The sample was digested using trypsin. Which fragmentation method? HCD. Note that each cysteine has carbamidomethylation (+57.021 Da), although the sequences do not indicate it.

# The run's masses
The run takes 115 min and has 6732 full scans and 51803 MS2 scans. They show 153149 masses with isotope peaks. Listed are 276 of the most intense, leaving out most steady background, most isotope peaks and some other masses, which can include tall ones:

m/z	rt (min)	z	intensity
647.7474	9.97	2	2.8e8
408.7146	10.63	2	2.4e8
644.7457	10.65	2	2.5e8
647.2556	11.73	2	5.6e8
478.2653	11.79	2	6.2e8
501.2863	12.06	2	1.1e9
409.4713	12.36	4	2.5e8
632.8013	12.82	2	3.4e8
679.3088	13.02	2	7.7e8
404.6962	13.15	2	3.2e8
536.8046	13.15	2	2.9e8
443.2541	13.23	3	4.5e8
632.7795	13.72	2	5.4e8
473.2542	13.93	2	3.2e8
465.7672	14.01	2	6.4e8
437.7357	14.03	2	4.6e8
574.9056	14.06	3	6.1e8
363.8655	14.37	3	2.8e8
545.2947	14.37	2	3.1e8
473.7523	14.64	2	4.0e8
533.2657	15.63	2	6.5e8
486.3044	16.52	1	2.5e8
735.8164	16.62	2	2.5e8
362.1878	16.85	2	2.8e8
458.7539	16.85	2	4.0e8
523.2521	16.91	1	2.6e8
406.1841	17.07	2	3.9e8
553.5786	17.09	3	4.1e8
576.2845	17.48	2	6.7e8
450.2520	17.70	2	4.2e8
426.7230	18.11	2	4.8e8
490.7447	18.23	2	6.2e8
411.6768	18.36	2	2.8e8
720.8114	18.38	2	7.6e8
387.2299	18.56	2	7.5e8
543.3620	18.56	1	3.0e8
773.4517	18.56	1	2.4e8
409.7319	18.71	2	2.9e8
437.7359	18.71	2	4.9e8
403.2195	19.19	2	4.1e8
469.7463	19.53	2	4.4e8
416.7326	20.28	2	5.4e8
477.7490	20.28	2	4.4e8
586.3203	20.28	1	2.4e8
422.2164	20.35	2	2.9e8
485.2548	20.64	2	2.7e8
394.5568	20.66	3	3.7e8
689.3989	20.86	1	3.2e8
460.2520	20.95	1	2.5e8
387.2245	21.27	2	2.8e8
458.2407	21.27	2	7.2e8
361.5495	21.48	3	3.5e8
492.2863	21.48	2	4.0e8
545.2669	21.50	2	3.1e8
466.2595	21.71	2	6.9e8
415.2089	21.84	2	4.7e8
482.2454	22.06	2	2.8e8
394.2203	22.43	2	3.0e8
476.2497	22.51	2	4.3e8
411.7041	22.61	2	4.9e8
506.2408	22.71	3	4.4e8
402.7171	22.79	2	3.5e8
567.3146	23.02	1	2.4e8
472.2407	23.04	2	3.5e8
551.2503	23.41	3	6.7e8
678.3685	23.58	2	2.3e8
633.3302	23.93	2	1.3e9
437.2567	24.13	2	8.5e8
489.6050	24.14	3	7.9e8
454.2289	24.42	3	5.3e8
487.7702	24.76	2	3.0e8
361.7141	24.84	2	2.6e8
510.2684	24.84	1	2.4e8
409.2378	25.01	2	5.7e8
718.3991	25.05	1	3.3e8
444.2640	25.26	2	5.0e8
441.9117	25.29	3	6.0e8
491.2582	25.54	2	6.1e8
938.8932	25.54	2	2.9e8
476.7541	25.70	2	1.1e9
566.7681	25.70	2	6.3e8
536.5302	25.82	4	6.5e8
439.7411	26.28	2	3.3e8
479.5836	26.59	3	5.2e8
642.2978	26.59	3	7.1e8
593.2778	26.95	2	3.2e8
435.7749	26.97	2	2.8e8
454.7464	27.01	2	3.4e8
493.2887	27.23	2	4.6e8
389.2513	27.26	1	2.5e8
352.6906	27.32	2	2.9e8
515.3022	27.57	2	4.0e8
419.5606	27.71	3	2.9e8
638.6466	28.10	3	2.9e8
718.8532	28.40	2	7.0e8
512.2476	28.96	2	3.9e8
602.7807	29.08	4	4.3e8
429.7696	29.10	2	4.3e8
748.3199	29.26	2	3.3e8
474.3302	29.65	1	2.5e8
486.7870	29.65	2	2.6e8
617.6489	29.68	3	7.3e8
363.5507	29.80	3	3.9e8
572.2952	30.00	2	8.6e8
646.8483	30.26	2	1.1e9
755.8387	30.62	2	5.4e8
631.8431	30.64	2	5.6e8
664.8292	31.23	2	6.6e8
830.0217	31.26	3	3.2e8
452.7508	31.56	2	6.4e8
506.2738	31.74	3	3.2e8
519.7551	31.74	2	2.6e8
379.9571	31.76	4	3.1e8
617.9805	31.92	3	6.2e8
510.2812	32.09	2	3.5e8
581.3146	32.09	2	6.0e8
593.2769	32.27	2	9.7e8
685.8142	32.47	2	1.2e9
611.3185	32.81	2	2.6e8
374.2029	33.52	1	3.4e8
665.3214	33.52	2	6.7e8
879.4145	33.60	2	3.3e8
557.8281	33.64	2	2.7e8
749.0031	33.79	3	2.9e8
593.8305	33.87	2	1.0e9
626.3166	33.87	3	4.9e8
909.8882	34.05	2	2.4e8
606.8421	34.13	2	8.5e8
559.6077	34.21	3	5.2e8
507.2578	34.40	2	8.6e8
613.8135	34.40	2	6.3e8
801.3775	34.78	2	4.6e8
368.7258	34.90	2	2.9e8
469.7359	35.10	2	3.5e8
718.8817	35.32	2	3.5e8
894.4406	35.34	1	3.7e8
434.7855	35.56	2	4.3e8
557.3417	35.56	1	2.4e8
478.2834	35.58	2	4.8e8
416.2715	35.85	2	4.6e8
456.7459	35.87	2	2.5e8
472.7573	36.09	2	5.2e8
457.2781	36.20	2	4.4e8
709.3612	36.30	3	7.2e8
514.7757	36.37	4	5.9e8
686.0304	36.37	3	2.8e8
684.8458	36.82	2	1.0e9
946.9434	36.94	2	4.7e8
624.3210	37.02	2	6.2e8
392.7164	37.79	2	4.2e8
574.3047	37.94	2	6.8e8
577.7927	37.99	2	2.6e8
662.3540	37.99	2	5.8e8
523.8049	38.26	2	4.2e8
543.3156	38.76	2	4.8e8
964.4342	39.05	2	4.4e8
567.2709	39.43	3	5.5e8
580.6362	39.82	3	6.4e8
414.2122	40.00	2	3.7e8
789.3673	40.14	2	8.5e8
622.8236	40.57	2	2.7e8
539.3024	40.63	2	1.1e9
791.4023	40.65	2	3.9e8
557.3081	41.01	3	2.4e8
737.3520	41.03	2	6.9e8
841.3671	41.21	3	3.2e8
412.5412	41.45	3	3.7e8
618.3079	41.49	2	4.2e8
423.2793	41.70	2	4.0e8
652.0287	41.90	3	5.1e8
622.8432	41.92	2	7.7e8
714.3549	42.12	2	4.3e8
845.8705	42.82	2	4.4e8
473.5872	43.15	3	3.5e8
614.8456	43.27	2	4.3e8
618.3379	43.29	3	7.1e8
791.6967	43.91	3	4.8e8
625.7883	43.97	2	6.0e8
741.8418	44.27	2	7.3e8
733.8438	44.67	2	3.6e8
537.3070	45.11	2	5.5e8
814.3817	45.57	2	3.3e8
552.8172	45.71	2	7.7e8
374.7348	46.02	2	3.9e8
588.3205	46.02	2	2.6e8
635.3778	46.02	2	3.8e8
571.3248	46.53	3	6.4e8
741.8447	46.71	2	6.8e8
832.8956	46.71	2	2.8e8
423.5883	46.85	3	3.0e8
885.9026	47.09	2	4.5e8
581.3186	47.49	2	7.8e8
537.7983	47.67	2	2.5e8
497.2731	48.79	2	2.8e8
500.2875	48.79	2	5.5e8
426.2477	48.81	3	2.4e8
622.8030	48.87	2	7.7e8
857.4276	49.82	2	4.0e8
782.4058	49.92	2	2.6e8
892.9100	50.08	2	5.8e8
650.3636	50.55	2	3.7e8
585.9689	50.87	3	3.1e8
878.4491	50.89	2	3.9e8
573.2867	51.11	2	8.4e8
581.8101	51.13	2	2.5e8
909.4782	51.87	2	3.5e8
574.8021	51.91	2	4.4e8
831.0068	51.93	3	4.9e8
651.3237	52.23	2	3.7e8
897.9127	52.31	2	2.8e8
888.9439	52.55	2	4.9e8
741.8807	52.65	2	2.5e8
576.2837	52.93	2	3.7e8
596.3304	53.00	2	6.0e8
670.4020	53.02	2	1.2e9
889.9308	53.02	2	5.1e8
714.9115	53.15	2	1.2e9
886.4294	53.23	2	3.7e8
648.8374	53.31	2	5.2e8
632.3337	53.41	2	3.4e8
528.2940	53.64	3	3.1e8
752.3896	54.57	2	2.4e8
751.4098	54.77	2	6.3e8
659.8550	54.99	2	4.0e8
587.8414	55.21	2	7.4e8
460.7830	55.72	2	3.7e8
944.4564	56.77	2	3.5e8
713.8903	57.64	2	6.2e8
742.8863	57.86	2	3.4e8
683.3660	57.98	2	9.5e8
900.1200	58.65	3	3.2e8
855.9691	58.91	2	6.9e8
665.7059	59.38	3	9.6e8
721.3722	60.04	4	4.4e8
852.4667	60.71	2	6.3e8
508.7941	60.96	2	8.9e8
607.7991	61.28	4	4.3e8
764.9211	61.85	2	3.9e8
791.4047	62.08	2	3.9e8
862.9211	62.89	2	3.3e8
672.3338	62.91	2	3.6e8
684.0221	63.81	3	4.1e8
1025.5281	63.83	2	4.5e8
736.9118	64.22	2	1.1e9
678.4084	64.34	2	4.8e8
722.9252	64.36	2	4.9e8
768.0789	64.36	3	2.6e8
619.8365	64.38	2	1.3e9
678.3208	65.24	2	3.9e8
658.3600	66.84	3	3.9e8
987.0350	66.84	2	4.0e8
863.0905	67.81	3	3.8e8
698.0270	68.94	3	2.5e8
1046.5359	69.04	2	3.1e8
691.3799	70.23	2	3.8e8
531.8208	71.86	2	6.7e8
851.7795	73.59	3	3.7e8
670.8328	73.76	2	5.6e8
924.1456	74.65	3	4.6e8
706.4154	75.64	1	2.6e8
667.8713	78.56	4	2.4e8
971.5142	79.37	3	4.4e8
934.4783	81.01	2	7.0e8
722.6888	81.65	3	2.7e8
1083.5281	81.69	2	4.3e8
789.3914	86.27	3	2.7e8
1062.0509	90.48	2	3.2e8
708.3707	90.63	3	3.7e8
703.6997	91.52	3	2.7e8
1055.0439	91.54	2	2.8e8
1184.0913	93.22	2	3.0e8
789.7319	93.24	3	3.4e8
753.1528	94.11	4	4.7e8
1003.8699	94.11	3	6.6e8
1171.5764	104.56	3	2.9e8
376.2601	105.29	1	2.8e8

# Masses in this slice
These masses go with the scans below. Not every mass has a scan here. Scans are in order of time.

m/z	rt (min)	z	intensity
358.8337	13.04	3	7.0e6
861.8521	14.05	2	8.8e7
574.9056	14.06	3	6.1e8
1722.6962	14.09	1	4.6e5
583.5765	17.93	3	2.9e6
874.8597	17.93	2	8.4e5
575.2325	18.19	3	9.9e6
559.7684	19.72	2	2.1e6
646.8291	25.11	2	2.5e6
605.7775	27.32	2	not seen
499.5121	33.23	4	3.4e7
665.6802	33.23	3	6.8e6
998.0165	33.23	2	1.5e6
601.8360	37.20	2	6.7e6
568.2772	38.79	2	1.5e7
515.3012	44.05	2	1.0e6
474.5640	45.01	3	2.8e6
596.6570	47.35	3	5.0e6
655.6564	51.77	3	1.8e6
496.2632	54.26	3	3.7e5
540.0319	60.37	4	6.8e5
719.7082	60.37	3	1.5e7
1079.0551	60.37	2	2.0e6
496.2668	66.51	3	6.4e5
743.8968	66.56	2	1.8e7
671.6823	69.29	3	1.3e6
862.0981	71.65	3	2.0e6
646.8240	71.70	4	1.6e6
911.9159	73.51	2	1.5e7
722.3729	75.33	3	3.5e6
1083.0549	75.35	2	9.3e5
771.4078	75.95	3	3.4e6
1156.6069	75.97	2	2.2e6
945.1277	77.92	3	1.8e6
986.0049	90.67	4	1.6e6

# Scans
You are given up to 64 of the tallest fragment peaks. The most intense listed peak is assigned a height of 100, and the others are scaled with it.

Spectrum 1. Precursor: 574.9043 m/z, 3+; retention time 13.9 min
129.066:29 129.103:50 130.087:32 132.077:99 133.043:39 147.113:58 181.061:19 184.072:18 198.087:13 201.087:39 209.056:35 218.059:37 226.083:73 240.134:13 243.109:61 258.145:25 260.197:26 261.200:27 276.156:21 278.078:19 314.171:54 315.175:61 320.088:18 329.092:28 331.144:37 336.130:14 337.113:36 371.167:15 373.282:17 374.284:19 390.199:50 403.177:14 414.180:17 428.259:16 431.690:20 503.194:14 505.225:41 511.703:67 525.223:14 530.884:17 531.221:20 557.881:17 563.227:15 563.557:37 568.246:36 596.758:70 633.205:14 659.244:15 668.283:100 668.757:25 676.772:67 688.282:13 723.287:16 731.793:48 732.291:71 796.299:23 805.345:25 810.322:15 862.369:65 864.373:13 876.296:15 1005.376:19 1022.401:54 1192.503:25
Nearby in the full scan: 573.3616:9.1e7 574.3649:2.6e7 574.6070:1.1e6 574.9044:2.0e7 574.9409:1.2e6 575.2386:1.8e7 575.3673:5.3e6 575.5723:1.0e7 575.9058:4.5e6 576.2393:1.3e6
Peak assignments: 147.113 y1 +K | 276.156 y2 +E | 390.199 y3 +N | 505.225 y4 +D | 668.283 y5 +Y | 805.345 y6 +H | 403.177 y6^2 | 862.369 y7 +G | 431.690 y7^2 | 1022.401 y8 +C | 511.703 y8^2 | 568.246 y9^2 +L | 1192.503 y10 +G | 596.758 y10^2 | 676.772 y11^2 +C | 243.109 b2 +NQ | 371.167 b3 +Q | 129.103 y1-18 | 130.087 y1-17 | 258.145 y2-18 | 1005.376 y8-17 | 503.194 y8-17^2 | 731.793 y12-18^2 | 732.291 y12-17^2 | 226.083 b2-17 | 218.059 int CG | 331.144 int CGL | 133.043 immonium C(cam)
ID: NQQCGLCGHYDNEK
Conf.: 99%
Other possibilities: none in contention

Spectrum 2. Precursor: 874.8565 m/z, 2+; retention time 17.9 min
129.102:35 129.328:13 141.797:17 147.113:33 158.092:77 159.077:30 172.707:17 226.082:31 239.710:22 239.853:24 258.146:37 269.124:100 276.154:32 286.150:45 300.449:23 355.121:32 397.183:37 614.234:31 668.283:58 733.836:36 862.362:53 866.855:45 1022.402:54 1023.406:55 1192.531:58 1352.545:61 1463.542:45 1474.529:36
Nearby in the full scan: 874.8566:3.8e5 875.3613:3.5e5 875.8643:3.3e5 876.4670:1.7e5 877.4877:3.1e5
Compared with scan 1, the neutral mass is about 26.01 Da heavier. Recurring here: scan 1's y1, y2, y5, y7 and y8. Shifted by that mass: scan 1's b2 to 269.124, b3 to 397.183.
Peak assignments: 147.113 y1 +K | 276.154 y2 +E | 668.283 y5 +YDN | 862.362 y7 +GH | 1022.402 y8 +C | 1352.545 y11 +CGL | 269.124 b2 +[Delta:H(2)C(2)]-NQ | 397.183 b3 +Q | 614.234 b5 +CG | 129.102 y1-18 | 258.146 y2-18 | 1463.542 y12-17 | 1023.406 y8+i
ID: [Delta:H(2)C(2)]-NQQCGLCGHYDNEK
Conf.: 90%
Other possibilities: none in contention

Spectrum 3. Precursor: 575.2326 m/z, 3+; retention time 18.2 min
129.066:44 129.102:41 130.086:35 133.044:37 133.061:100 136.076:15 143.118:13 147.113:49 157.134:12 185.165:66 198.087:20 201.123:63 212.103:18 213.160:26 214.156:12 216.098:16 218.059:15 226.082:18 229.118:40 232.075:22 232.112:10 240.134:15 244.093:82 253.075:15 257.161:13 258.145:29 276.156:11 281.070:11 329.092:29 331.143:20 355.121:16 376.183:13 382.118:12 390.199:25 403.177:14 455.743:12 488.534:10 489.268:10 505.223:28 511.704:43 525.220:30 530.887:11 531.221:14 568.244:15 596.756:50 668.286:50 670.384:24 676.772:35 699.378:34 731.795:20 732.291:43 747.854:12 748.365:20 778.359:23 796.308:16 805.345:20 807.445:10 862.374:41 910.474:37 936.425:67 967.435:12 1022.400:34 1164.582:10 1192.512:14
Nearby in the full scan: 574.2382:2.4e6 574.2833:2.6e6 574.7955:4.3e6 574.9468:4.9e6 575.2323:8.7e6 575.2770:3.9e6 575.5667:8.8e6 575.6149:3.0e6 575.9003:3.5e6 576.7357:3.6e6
Against scan 1, this peptide measures about 0.98 Da heavier. The peaks in common include scan 1's y6^2, y7, y8, y8^2, y9^2, y10, y10^2 and y11^2. Shifted by that mass: that scan's b2 to 244.093.
Peak assignments: 147.113 y1 +K | 276.156 y2 +E | 390.199 y3 +N | 505.223 y4 +D | 668.286 y5 +Y | 805.345 y6 +H | 403.177 y6^2 | 862.374 y7 +G | 1022.400 y8 +C | 511.704 y8^2 | 568.244 y9^2 +L | 1192.512 y10 +G | 596.756 y10^2 | 676.772 y11^2 +C | 244.093 b2 +N[Deamidated]Q | 129.102 y1-18 | 130.086 y1-17 | 258.145 y2-18 | 731.795 y12-18^2 | 732.291 y12-17^2 | 796.308 y13-17^2 | 226.082 b2-18 | 355.121 b3-17 | 216.098 a2 | 218.059 int CG | 331.143 int CGL | 133.044 immonium C(cam) | 136.076 immonium Y
ID: N[Deamidated]QQCGLCGHYDNEK
Conf.: 70%
Other possibilities: NQ[Deamidated]QCGLCGHYDNEK, 25%

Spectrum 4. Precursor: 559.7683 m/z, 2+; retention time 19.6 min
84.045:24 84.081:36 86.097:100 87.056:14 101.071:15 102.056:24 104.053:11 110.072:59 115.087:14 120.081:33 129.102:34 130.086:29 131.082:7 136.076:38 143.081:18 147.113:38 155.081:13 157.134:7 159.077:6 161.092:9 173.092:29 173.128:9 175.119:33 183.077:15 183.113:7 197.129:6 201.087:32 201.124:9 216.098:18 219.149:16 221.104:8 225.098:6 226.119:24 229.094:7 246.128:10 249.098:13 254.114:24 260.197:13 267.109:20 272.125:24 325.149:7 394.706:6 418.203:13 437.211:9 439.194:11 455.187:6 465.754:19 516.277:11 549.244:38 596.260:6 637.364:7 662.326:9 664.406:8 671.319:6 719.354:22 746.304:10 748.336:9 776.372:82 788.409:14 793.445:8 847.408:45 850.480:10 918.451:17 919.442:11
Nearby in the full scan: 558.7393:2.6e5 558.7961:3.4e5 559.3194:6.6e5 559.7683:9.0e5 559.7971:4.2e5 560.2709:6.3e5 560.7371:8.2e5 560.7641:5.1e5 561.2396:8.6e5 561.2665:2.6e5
Peak assignments: 175.119 y1 +R | 418.203 y3 +NE | 549.244 y4 +M | 662.326 y5 +I | 719.354 y6 +G | 776.372 y7 +G | 847.408 y8 +A | 918.451 y9 +A | 201.087 b2 +EA | 272.125 b3 +A | 183.077 b2-18 | 254.114 b3-18 | 325.149 b4-18 | 439.194 b6-18 | 102.056 a1 | 173.092 a2 | 115.087 int AA-28 | 143.081 int AA | 84.045 immonium E-18 | 86.097 immonium L/I | 87.056 immonium N | 104.053 immonium M
ID: EAAAGGIMNER
Conf.: 99%
Other possibilities: none in contention

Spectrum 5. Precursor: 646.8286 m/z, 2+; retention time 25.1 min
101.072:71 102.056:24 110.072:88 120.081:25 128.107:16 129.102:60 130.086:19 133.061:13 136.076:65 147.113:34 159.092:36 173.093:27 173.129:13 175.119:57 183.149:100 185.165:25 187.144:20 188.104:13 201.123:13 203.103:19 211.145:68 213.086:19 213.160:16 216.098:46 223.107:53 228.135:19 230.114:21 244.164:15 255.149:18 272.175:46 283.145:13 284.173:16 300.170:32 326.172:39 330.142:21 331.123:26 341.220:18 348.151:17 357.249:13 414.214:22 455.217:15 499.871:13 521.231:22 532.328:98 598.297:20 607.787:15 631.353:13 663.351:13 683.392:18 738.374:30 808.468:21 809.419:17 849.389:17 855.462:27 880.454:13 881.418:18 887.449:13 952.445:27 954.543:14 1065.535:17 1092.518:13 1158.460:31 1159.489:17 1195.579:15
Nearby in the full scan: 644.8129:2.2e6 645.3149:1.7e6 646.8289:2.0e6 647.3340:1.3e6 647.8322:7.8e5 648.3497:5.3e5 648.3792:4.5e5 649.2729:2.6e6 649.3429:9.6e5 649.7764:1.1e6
Peak assignments: 147.113 y1 +K | 284.173 y2 +H | 738.374 y6 | 809.419 y7 +A | 1195.579 y11 | 598.297 y11^2 | 211.145 b2 +PL | 326.172 b3 +D | 880.454 b9 | 129.102 y1-18 | 130.086 y1-17 | 183.149 a2 | 230.114 int SAA | 455.217 int PVEE | 102.056 immonium E | 110.072 immonium H
ID: PLDSAAPVEEHK
Conf.: 99%
Other possibilities: none in contention

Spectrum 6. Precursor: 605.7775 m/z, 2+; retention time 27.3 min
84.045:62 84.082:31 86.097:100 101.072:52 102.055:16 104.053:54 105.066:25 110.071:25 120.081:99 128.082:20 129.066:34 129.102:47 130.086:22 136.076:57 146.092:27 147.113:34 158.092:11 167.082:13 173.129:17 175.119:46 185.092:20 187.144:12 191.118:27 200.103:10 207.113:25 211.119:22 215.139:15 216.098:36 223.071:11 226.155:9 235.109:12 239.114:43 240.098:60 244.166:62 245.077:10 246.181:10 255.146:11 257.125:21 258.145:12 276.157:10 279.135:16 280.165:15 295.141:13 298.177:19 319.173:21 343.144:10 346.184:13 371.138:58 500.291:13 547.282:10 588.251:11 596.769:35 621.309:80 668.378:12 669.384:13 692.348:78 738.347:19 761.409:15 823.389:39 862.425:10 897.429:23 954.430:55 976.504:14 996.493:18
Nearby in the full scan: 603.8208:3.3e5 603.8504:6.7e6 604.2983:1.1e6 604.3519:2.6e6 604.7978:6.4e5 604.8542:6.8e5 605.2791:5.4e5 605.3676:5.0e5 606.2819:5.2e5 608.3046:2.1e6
Peak assignments: 175.119 y1 +R | 346.184 y3 +NG | 621.309 y6 +GAF | 692.348 y7 +A | 823.389 y8 +M | 954.430 y9 +M | 257.125 b2 +QQ | 158.092 y1-17 | 239.114 b2-18 | 240.098 b2-17 | 371.138 b3-17 | 101.072 a1 | 596.769 parent-18^2 | 129.066 int AG | 200.103 int AGA | 84.045 immonium Q-17 | 104.053 immonium M | 120.081 immonium F
ID: QQMMAGAFNGR
Conf.: 99%
Other possibilities: none in contention

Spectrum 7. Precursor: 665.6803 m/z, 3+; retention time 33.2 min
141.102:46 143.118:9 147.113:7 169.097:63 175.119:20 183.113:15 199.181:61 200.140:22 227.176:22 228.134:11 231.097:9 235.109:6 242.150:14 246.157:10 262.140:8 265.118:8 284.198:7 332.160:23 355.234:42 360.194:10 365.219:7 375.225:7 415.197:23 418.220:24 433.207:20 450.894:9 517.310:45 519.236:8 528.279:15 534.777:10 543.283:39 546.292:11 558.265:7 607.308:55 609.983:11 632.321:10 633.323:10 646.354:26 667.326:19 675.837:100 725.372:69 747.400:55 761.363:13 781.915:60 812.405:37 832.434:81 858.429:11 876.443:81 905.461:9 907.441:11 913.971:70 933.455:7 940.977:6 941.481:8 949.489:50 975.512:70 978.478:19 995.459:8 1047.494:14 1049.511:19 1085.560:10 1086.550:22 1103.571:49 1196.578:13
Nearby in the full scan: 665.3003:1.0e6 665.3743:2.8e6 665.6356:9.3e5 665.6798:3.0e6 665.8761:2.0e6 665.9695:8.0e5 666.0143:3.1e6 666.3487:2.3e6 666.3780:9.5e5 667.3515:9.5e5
Peak assignments: 175.119 y1 +R | 418.220 y3 +WG | 812.405 y7 | 607.308 y11^2 | 675.837 y12^2 +H | 725.372 y13^2 +V | 781.915 y14^2 +L | 832.434 y15^2 +T | 913.971 y16^2 +Y | 949.489 y17^2 +A | 169.097 b2 +PA | 332.160 b3 +Y | 433.207 b4 +T | 546.292 b5 +L | 1196.578 y11-17 | 667.326 y12-17^2 | 905.461 y16-17^2 | 940.977 y17-17^2 | 415.197 b4-18 | 141.102 a2 | 235.109 int AY | 265.118 int YT | 941.481 y17-17^2+i
ID: PAYTLVHGTSRPPAEWGR
Conf.: 99%
Other possibilities: none in contention

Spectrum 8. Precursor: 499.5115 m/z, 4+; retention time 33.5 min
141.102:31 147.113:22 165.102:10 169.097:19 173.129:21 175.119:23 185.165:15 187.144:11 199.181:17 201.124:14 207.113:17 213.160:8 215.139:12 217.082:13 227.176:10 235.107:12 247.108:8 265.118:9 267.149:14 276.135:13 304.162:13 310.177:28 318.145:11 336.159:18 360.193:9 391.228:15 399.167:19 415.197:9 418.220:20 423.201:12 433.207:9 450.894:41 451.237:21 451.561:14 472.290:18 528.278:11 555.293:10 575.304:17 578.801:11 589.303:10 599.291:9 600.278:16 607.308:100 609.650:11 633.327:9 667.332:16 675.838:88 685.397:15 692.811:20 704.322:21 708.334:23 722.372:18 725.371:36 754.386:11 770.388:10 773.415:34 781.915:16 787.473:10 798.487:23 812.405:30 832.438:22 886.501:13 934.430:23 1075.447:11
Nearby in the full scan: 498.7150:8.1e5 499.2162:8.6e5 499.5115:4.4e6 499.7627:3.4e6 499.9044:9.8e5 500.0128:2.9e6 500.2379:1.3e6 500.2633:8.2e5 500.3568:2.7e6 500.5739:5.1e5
Same neutral mass as scan 7, in a different charge state and at about the same time. Recurring here: scan 7's y1, y3, y7, y11^2, y12^2, y13^2, y14^2 and y15^2.
Peak assignments: 175.119 y1 +R | 418.220 y3 +WG | 812.405 y7 | 528.278 y9^2 +SR | 578.801 y10^2 +T | 607.308 y11^2 +G | 675.838 y12^2 +H | 450.894 y12^3 | 725.371 y13^2 +V | 781.915 y14^2 +L | 832.438 y15^2 +T | 555.293 y15^3 | 609.650 y16^3 +Y | 633.327 y17^3 +A | 169.097 b2 +PA | 433.207 b4 +YT | 415.197 b4-18 | 141.102 a2 | 304.162 a3 | 185.165 int LV-28 | 187.144 int TL-28 | 207.113 int AY-28 | 213.160 int LV | 215.139 int TL | 235.107 int AY | 247.108 int YT-18 | 265.118 int YT | 318.145 int AYT-18 | 336.159 int AYT
ID: PAYTLVHGTSRPPAEWGR
Conf.: 99%
Other possibilities: none in contention

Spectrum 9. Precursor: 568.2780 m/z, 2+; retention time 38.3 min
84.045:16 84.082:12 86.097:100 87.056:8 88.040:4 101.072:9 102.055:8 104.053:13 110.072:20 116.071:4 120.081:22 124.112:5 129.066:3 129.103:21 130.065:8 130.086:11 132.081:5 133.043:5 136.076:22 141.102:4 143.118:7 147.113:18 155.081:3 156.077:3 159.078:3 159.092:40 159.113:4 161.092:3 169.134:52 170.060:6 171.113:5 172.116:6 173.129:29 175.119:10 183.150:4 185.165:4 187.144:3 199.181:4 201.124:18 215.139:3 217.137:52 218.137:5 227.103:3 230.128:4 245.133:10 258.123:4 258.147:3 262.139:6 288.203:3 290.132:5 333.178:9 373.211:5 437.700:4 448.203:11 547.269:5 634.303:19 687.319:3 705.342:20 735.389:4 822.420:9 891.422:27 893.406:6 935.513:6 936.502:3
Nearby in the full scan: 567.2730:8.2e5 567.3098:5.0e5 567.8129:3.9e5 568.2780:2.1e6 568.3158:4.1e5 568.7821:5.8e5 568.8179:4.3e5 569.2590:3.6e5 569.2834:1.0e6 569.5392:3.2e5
Peak assignments: 147.113 y1 +K | 262.139 y2 +D | 333.178 y3 +A | 448.203 y4 +D | 547.269 y5 +V | 634.303 y6 +S | 705.342 y7 +A | 891.422 y8 +W | 245.133 b2 +IM | 129.103 y1-18 | 130.086 y1-17 | 437.700 y8-17^2 | 217.137 a2 | 159.078 int AS | 230.128 int WA-28 | 258.123 int WA | 258.147 int ASV | 84.082 immonium K-17 | 86.097 immonium L/I | 88.040 immonium D | 104.053 immonium M | 159.092 immonium W
ID: IMWASVDADK
Conf.: 99%
Other possibilities: none in contention

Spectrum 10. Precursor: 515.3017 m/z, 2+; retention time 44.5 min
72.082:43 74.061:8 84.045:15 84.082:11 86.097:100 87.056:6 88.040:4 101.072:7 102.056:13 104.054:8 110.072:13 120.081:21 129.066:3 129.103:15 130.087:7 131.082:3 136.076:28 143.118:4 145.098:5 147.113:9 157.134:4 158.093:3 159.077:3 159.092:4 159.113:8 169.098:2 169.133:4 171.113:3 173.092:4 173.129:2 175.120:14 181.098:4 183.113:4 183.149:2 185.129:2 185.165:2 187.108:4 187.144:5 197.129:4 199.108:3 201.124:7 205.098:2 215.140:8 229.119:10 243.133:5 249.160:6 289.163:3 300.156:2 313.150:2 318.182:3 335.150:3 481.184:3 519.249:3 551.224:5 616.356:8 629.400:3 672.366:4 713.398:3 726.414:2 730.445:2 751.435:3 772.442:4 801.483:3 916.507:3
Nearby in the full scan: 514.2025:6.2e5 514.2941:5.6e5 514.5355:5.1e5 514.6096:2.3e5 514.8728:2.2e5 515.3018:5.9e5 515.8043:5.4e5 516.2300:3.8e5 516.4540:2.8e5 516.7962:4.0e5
Peak assignments: 147.113 y1 +K | 629.400 y6 | 730.445 y7 +T | 801.483 y8 +A | 916.507 y9 +D | 229.119 b2 +LD | 300.156 b3 +A | 129.103 y1-18 | 130.087 y1-17 | 201.124 a2 | 72.082 immonium V | 74.061 immonium T | 84.045 immonium Q-17 | 84.082 immonium K-17 | 86.097 immonium L/I | 88.040 immonium D | 101.072 immonium Q
ID: LDATAQALVK
Conf.: 99%
Other possibilities: none in contention

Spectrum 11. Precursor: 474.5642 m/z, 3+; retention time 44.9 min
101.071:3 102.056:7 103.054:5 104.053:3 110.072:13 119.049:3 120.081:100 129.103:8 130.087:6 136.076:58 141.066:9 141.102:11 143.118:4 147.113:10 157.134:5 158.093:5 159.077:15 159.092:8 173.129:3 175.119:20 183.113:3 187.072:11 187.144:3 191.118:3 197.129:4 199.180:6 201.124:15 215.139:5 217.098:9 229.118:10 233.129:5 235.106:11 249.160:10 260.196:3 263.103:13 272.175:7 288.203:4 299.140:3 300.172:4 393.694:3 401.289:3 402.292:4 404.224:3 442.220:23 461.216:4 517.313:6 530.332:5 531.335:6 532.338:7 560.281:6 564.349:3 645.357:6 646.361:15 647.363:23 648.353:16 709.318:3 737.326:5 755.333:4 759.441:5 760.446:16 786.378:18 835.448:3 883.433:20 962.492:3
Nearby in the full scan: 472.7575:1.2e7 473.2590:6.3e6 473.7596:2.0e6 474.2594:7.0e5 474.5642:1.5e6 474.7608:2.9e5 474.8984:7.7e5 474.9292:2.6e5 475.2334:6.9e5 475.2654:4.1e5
Peak assignments: 147.113 y1 +K | 560.281 y4 +HFE | 786.378 y6 +PE | 393.694 y6^2 | 883.433 y7 +P | 442.220 y7^2 | 263.103 b2 +FD | 129.103 y1-18 | 130.087 y1-17 | 235.106 a2 | 201.124 int DL-28 | 229.118 int DL | 461.216 int PPEH | 737.326 int PPEHFE | 102.056 immonium E | 110.072 immonium H | 120.081 immonium F | 136.076 immonium Y
ID: FDLYPPEHFEK
Conf.: 99%
Other possibilities: none in contention

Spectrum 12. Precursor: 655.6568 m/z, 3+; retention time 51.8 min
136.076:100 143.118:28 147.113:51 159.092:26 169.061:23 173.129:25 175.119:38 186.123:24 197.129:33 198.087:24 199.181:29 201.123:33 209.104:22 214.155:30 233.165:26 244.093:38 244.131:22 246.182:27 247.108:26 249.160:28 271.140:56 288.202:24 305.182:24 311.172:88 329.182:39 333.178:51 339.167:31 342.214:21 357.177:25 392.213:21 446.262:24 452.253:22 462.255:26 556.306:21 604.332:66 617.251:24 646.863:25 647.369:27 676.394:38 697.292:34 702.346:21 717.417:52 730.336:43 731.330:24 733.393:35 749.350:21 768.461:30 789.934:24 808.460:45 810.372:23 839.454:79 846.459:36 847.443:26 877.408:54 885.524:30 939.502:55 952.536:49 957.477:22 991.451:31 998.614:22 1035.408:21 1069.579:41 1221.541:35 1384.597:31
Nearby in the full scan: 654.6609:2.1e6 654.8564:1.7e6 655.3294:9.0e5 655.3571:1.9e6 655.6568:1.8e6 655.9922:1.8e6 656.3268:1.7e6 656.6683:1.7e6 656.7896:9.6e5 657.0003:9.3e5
Peak assignments: 147.113 y1 +K | 333.178 y3 +GE | 446.262 y4 +I | 604.332 y6 +SA | 717.417 y7 +I | 846.459 y8 +E | 617.251 b5 | 730.336 b6 +L | 877.408 b7 +F | 991.451 b8 +N | 702.346 a6 | 329.182 int SAIG
ID: TEDRDLFNQEISAIGEK
Conf.: 99%
Other possibilities: none in contention
Probable second peptide in the scan: AHSTADNILAVGSHGSTYITDISTGK [z=4] - 209.104 b2 | 305.182 y3 | 392.213 y4 | 697.292 b7 | 810.372 b8

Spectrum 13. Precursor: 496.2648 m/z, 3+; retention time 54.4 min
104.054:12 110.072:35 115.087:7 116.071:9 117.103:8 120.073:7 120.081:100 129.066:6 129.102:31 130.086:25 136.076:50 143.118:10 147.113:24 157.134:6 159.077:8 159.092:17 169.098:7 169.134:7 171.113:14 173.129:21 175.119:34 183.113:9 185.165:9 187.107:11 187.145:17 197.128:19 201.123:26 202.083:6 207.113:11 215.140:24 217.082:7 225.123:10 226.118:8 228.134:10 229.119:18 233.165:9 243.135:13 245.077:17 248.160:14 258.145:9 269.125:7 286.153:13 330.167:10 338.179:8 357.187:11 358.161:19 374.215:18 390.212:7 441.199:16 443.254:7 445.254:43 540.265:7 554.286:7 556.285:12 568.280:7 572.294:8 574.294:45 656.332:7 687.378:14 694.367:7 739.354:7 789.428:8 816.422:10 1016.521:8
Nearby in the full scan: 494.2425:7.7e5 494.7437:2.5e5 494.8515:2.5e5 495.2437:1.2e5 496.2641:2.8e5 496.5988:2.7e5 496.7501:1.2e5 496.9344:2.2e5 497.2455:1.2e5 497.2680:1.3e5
Peak assignments: 175.119 y1 +R | 374.215 y3 +AQ | 445.254 y4 +A | 574.294 y5 +E | 687.378 y6 +L | 816.422 y7 +E | 229.119 b2 +ID | 358.161 b3 +E | 572.294 b5 +IT | 286.153 y2-17 | 357.187 y3-17 | 556.285 y5-18 | 554.286 b5-18 | 201.123 a2 | 330.167 a3 | 443.254 int EITV
ID: IDEITVELEAAQR
Conf.: 99%
Other possibilities: none in contention

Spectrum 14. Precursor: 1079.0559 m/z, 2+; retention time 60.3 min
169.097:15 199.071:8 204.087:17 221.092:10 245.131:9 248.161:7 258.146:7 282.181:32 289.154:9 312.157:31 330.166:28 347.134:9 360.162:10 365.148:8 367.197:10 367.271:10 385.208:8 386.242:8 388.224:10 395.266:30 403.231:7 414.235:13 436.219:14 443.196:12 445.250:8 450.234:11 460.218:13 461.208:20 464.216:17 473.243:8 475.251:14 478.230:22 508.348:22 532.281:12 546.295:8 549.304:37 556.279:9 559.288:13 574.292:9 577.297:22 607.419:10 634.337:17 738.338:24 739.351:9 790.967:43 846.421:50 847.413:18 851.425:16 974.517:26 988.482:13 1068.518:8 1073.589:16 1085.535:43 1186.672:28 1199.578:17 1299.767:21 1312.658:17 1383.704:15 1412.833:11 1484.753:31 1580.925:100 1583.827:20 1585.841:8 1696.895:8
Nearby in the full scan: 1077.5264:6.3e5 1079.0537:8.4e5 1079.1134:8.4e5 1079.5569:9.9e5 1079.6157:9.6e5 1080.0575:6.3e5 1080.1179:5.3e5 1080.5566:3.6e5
Peak assignments: 403.231 y4 | 738.338 y7 +GYD | 851.425 y8 +I | 988.482 y9 +H | 1085.535 y10 +P | 1199.578 y11 +N | 1312.658 y12 +L | 1383.704 y13 +A | 1484.753 y14 +T | 1583.827 y15 +V | 1696.895 y16 +L | 330.166 b3 +ESL | 461.208 b4 +M | 574.292 b5 +L | 1068.518 y10-17 | 199.071 b2-18 | 312.157 b3-18 | 443.196 b4-18 | 556.279 b5-18 | 546.295 a5 | 445.250 int SLML
ID: ESLMLVTALNPHIGYDNAAK
Conf.: 99%
Other possibilities: none in contention
Probable second peptide in the scan: YGVSGIPALIIVKPDGTEVTK [z=2] - 221.092 b2 | 248.161 y2 | 464.216 b5 | 577.297 b6 | 634.337 y6 | 846.421 y8 | 974.517 y9 | 1073.589 y10 | 1186.672 y11 | 1412.833 y13 | 1580.925 y15

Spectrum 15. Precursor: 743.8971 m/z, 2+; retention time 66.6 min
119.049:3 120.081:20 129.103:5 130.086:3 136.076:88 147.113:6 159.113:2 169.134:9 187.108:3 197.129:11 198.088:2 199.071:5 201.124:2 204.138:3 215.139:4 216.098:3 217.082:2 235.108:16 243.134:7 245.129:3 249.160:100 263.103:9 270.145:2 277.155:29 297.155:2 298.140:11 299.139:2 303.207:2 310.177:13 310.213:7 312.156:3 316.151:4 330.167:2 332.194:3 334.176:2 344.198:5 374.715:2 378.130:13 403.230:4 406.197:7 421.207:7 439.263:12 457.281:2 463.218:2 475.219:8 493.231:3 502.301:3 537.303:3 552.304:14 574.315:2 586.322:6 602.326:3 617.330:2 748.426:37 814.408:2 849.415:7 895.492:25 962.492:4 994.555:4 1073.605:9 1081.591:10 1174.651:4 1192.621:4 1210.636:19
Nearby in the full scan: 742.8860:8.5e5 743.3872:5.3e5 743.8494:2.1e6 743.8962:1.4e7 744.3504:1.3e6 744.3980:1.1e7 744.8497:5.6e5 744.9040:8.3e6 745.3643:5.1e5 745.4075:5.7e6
Peak assignments: 147.113 y1 +K | 310.177 y2 +Y | 552.304 y4 +LE | 748.426 y6 +PV | 374.715 y6^2 | 895.492 y7 +F | 994.555 y8 +V | 1081.591 y9 +S | 1210.636 y10 +E | 277.155 b2 +YI | 406.197 b3 +E | 493.231 b4 +S | 129.103 y1-18 | 130.086 y1-17 | 421.207 y3-18 | 1192.621 y10-18 | 475.219 b4-18 | 249.160 a2 | 159.113 int SV-28 | 169.134 int PV-28 | 187.108 int SV | 197.129 int PV | 199.071 int ES-18 | 215.139 int IE-28 | 217.082 int ES | 243.134 int IE | 245.129 int FP | 298.140 int ESV-18 | 310.213 int PVL | 312.156 int IES-18 | 316.151 int ESV | 330.167 int IES | 334.176 int SVF | 344.198 int VFP | 457.281 int FPVL | 463.218 int ESVF | 120.081 immonium F | 136.076 immonium Y
ID: YIESVFPVLEYK
Conf.: 99%
Other possibilities: none in contention

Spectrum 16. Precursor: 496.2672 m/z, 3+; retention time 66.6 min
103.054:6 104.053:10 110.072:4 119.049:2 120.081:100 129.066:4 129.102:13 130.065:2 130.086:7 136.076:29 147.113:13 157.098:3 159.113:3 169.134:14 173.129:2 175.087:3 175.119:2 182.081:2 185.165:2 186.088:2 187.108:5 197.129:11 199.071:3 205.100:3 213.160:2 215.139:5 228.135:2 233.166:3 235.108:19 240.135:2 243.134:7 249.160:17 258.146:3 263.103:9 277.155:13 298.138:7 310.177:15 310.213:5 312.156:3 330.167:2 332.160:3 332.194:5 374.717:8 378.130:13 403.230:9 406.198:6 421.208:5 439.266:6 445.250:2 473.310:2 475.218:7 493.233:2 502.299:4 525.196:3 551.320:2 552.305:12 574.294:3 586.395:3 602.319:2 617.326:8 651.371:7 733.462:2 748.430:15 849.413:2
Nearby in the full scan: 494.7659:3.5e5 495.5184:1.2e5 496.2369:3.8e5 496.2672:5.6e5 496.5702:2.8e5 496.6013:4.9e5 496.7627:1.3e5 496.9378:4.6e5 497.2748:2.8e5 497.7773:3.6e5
Same neutral mass as scan 15, in a different charge state and at about the same time. The peaks in common include that scan's b2, b3, b4, y1, y2, y4, y6 and y6^2.
Peak assignments: 147.113 y1 +K | 310.177 y2 +Y | 552.305 y4 +LE | 651.371 y5 +V | 748.430 y6 +P | 374.717 y6^2 | 277.155 b2 +YI | 406.198 b3 +E | 493.233 b4 +S | 129.102 y1-18 | 130.086 y1-17 | 421.208 y3-18 | 475.218 b4-18 | 574.294 b5-18 | 249.160 a2 | 159.113 int SV-28 | 169.134 int PV-28 | 185.165 int VL-28 | 187.108 int SV | 197.129 int PV | 213.160 int VL | 215.139 int IE-28 | 243.134 int IE | 310.213 int PVL | 312.156 int IES-18 | 330.167 int IES | 602.319 int PVLEY | 120.081 immonium F | 136.076 immonium Y
ID: YIESVFPVLEYK
Conf.: 99%
Other possibilities: none in contention

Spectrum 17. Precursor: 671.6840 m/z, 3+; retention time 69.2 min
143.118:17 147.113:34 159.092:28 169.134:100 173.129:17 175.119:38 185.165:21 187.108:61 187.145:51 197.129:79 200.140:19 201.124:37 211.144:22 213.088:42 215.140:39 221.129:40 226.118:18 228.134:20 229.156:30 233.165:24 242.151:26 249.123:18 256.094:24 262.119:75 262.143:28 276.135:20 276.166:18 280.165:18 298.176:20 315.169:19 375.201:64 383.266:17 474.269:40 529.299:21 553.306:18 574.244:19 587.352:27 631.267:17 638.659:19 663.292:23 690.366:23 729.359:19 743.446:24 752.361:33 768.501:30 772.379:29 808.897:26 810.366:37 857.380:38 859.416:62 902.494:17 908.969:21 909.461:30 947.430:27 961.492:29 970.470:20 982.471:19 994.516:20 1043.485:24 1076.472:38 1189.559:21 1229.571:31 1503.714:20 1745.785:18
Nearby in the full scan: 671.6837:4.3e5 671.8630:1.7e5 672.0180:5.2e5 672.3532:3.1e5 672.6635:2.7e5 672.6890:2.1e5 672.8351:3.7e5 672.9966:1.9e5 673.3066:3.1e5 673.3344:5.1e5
Peak assignments: 147.113 y1 +K | 262.143 y2 +D | 663.292 y6 | 810.366 y7 +F | 947.430 y8 +H | 1076.472 y9 +E | 1189.559 y10 +I | 1503.714 y13 +SNL | 752.361 y13^2 | 808.897 y14^2 +I | 859.416 y15^2 +T | 908.969 y16^2 +V | 638.659 y17^3 +P | 197.129 b2 +VP | 169.134 a2 | 280.165 int PVT-18 | 298.176 int PVT | 315.169 int ISN
ID: VPVTISNLIEHFSAQDDK
Conf.: 99%
Other possibilities: none in contention

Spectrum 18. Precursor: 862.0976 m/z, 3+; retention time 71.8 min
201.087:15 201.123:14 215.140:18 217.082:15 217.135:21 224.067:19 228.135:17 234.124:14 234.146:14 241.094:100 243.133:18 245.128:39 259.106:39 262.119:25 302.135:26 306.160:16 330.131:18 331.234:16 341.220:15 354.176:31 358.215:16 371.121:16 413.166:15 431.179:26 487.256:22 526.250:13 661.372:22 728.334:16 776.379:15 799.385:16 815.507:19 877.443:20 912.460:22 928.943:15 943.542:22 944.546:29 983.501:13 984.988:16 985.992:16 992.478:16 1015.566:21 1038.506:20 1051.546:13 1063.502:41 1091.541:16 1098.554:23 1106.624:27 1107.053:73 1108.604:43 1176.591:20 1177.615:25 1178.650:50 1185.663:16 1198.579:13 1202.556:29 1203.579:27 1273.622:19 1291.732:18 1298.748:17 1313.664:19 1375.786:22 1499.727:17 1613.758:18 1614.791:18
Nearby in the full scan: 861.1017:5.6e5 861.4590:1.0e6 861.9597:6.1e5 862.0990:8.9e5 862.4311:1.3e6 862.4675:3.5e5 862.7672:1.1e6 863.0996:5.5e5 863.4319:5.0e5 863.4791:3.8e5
Peak assignments: 306.160 y2 +MR | 661.372 y5 +LIE | 877.443 y7 +TD | 992.478 y8 +D | 1063.502 y9 +A | 1176.591 y10 +I | 1313.664 y11 +H | 1499.727 y13 +GE | 1613.758 y14 +N | 984.988 y17^2 +IEL | 1107.053 y19^2 +PF | 259.106 b3 +NGS | 1098.554 y19-17^2 | 1198.579 y21-17^2 | 241.094 b3-18 | 354.176 b4-18 | 358.215 int IPF | 487.256 int PFIE
ID: NGSIPFIELNGEHIADTDLIEMR
Conf.: 99%
Other possibilities: none in contention

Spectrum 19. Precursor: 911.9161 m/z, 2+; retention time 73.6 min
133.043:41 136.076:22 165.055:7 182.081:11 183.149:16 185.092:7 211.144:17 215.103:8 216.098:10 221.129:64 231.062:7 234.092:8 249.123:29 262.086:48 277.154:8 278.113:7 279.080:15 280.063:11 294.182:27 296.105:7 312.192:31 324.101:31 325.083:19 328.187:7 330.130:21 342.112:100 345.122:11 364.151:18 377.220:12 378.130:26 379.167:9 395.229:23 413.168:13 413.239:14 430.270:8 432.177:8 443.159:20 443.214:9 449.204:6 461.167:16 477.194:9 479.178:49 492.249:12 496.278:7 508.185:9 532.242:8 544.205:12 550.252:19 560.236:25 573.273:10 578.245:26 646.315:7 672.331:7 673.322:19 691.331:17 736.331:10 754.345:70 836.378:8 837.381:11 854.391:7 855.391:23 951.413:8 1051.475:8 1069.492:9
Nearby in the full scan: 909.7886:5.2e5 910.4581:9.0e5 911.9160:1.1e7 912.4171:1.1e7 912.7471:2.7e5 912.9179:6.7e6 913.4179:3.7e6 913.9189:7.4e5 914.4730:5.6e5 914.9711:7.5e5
Peak assignments: 182.081 y1 +Y | 342.112 y2 +C | 443.159 y3 +T | 544.205 y4 +T | 754.345 y6 +PL | 855.391 y7 +T | 249.123 b2 +TF | 364.151 b3 +D | 479.178 b4 +D | 578.245 b5 +V | 691.331 b6 +L | 854.391 b7 +Y | 1069.492 b9 +NT | 324.101 y2-18 | 736.331 y6-18 | 837.381 y7-18 | 461.167 b4-18 | 560.236 b5-18 | 673.322 b6-18 | 836.378 b7-18 | 951.413 b8-17 | 1051.475 b9-18 | 221.129 a2 | 550.252 a5 | 183.149 int PL-28 | 211.144 int PL | 215.103 int DV | 216.098 int NT | 231.062 int DD | 234.092 int TC-28 | 262.086 int TC | 277.154 int LY | 278.113 int YN | 294.182 int TPL-18 | 312.192 int TPL | 328.187 int DVL | 330.130 int DDV | 378.130 int FDD | 413.239 int TPLT | 443.214 int DDVL | 492.249 int LYNT | 573.273 int PLTTC | 133.043 immonium C(cam) | 136.076 immonium Y
ID: TFDDVLYNTPLTTCY
Conf.: 99%
Other possibilities: none in contention

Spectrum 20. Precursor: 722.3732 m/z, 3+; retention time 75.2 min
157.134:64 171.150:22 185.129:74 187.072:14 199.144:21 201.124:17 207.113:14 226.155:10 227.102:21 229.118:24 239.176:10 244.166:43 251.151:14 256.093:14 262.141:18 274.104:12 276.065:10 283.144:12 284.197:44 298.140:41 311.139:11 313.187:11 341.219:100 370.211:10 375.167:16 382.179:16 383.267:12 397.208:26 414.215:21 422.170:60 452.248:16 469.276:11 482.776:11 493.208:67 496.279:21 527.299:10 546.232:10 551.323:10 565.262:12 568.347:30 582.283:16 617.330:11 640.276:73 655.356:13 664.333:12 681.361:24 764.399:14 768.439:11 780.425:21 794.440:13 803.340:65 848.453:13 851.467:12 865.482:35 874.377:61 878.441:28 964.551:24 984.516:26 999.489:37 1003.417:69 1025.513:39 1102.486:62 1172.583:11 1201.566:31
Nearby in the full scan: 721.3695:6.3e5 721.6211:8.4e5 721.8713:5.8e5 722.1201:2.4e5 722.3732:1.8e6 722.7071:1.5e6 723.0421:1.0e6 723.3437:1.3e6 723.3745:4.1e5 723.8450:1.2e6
Peak assignments: 262.141 y2 +DK | 422.170 y3 +C | 493.208 y4 +A | 640.276 y5 +F | 803.340 y6 +Y | 874.377 y7 +A | 1003.417 y8 +E | 1102.486 y9 +V | 1201.566 y10 +V | 185.129 b2 +AI | 284.197 b3 +V | 383.267 b4 +V | 568.347 b6 +NA | 794.440 b8 +PE | 865.482 b9 +A | 964.551 b10 +V | 551.323 b6-17 | 848.453 b9-17 | 157.134 a2 | 171.150 int VV-28 | 199.144 int VV | 201.124 int VE-28 | 227.102 int PE | 229.118 int VE | 276.065 int CD | 283.144 int YF-28 | 298.140 int APE | 311.139 int YF | 313.187 int VVN | 382.179 int AYF | 397.208 int PEAV | 496.279 int PEAVV
ID: AIVVNAPEAVVVEAYFACDK
Conf.: 99%
Other possibilities: none in contention
Probable second peptide in the scan: ADSFFNFFEPPK [z=2] - 187.072 b2 | 244.166 y2 | 274.104 b3 | 341.219 y3 | 617.330 y5 | 764.399 y6 | 878.441 y7 | 1025.513 y8 | 1172.583 y9

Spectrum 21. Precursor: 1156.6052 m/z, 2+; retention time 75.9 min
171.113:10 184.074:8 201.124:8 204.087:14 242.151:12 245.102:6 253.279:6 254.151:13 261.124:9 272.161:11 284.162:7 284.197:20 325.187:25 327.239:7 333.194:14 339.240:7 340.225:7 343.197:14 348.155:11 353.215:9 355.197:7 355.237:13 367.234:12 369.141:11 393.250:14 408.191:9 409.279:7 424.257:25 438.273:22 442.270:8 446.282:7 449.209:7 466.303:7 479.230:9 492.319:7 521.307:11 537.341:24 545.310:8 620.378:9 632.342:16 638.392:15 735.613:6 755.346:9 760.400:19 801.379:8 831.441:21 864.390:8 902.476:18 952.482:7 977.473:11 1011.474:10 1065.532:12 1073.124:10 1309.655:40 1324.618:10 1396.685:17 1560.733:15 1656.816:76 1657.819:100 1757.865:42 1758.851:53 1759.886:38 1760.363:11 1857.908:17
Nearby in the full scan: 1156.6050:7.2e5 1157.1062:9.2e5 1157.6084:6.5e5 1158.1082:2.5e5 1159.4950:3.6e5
Peak assignments: 333.194 y2 +WK | 446.282 y3 +I | 632.342 y5 +GE | 760.400 y6 +Q | 831.441 y7 +A | 902.476 y8 +A | 1065.532 y9 +Y | 1309.655 y11 +PF | 1396.685 y12 +S | 1656.816 y14 +PY | 1757.865 y15 +T | 171.113 b2 +LG | 284.197 b3 +L | 355.237 b4 +A | 438.273 b5-18 | 537.341 b6-18 | 638.392 b7-18 | 327.239 a4 | 242.151 int GLA | 254.151 int ATV-18 | 272.161 int ATV | 343.197 int GLAT | 348.155 int PYS | 408.191 int PFY | 479.230 int PFYA | 755.346 int PYSPFY | 1657.819 y14+i
ID: LGLATVTPYSPFYAAQGEIWK
Conf.: 99%
Other possibilities: none in contention

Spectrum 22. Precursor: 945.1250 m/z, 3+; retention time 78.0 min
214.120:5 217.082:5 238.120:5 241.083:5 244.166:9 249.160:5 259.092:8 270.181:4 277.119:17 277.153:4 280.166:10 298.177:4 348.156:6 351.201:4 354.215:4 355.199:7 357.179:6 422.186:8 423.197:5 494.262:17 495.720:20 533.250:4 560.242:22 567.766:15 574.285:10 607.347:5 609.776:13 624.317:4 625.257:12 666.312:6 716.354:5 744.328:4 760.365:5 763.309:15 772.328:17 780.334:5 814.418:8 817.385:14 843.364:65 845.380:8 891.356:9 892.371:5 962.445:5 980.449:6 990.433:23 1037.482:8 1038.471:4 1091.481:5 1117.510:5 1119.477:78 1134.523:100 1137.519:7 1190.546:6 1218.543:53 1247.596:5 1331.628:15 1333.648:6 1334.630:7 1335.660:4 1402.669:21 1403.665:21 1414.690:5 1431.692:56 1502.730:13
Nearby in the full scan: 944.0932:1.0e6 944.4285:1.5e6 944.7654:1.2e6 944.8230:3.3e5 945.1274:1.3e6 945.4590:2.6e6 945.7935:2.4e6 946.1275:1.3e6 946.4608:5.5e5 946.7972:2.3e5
Peak assignments: 244.166 y2 +PK | 574.285 y5 +SDQ | 760.365 y6 +W | 817.385 y7 +G | 980.449 y8 +Y | 1134.523 y10 +PG | 567.766 y10^2 | 1247.596 y11 +I | 1334.630 y12 +S | 1431.692 y13 +P | 716.354 y13^2 | 1502.730 y14 +A | 423.197 b4 | 625.257 b6 +SD | 772.328 b7 +F | 843.364 b8 +A | 422.186 b8^2 | 990.433 b9 +F | 495.720 b9^2 | 1119.477 b10 +E | 560.242 b10^2 | 1218.543 b11 +V | 609.776 b11^2 | 1331.628 b12 +I | 666.312 b12^2 | 1402.669 b13 +A | 354.215 y3-18 | 355.199 y3-17 | 962.445 y8-18 | 744.328 a7 | 1091.481 a10 | 1190.546 a11 | 277.119 int FE | 280.166 int PSI-18 | 298.177 int PSI | 348.156 int AFE | 1403.665 b13+i
ID: HGIDSDFAFEVIAPSIPGYGWSDQPK
Conf.: 99%
Other possibilities: none in contention

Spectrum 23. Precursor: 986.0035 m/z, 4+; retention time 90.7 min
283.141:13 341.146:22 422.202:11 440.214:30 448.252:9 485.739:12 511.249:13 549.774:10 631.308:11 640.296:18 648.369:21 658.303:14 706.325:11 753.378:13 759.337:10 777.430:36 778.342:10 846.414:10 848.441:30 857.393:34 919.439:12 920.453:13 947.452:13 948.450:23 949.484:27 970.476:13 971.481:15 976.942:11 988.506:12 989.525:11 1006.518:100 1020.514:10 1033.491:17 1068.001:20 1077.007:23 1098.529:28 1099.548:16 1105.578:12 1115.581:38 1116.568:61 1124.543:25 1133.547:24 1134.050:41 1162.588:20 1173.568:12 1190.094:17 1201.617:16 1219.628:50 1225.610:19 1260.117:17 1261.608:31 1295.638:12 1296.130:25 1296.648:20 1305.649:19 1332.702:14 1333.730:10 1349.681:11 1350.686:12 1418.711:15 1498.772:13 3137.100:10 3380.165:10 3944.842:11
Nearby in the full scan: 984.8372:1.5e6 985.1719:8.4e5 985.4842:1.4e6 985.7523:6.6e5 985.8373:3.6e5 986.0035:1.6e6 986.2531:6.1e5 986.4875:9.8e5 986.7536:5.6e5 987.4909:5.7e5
Peak assignments: 448.252 y4 | 648.369 y6 +SI | 848.441 y8 +AE | 949.484 y9 +T | 1006.518 y10 +G | 1105.578 y11 +V | 1162.588 y12 +G | 1219.628 y13 +G | 1332.702 y14 +L | 857.393 b7 | 970.476 b8 +I | 485.739 b8^2 | 1098.529 b9 +Q | 549.774 b9^2 | 1261.608 b10 +Y | 631.308 b10^2 | 976.942 b16^2 | 1033.491 b17^2 +L | 1077.007 b18^2 +S | 1133.547 b19^2 +L | 1190.094 b20^2 +I | 1225.610 b21^2 +A | 846.414 b22^3 +S | 988.506 y10-18 | 1201.617 y13-18 | 1068.001 b18-18^2 | 1124.543 b19-18^2 | 1260.117 b22-18^2 | 1295.638 b23-18^2 | 1296.130 b23-17^2 | 341.146 int PEN | 971.481 b8+i | 1134.050 b19^2+i
ID: RQDWEAAIQYPENDHVLSLIASALGGVGTAESITTAR at M+1
Conf.: 99%
Other possibilities: none in contention

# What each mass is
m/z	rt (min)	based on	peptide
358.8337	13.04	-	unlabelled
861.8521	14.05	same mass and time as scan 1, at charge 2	NQQCGLCGHYDNEK
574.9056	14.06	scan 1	NQQCGLCGHYDNEK
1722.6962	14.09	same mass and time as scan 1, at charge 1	NQQCGLCGHYDNEK
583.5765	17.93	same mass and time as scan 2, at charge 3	[Delta:H(2)C(2)]-NQQCGLCGHYDNEK
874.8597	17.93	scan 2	[Delta:H(2)C(2)]-NQQCGLCGHYDNEK
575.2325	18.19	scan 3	N[Deamidated]QQCGLCGHYDNEK (site uncertain)
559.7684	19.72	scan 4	EAAAGGIMNER
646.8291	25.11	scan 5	PLDSAAPVEEHK
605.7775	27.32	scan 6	QQMMAGAFNGR
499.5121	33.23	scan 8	PAYTLVHGTSRPPAEWGR
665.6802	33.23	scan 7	PAYTLVHGTSRPPAEWGR
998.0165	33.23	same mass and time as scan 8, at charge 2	PAYTLVHGTSRPPAEWGR
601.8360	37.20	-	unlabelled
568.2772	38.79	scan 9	IMWASVDADK
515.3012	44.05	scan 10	LDATAQALVK
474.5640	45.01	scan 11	FDLYPPEHFEK
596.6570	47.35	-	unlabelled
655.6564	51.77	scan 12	TEDRDLFNQEISAIGEK
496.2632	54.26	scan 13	IDEITVELEAAQR
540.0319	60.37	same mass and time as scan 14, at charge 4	ESLMLVTALNPHIGYDNAAK
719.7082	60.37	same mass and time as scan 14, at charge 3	ESLMLVTALNPHIGYDNAAK
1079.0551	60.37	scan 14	ESLMLVTALNPHIGYDNAAK
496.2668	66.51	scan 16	YIESVFPVLEYK
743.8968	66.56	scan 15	YIESVFPVLEYK
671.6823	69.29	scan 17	VPVTISNLIEHFSAQDDK
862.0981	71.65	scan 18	NGSIPFIELNGEHIADTDLIEMR
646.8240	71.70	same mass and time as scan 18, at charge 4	NGSIPFIELNGEHIADTDLIEMR
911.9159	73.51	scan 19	TFDDVLYNTPLTTCY
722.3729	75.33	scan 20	AIVVNAPEAVVVEAYFACDK
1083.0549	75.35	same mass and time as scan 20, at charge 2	AIVVNAPEAVVVEAYFACDK
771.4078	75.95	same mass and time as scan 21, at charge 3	LGLATVTPYSPFYAAQGEIWK
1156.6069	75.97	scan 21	LGLATVTPYSPFYAAQGEIWK
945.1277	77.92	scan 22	HGIDSDFAFEVIAPSIPGYGWSDQPK
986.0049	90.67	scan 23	RQDWEAAIQYPENDHVLSLIASALGGVGTAESITTAR at M+1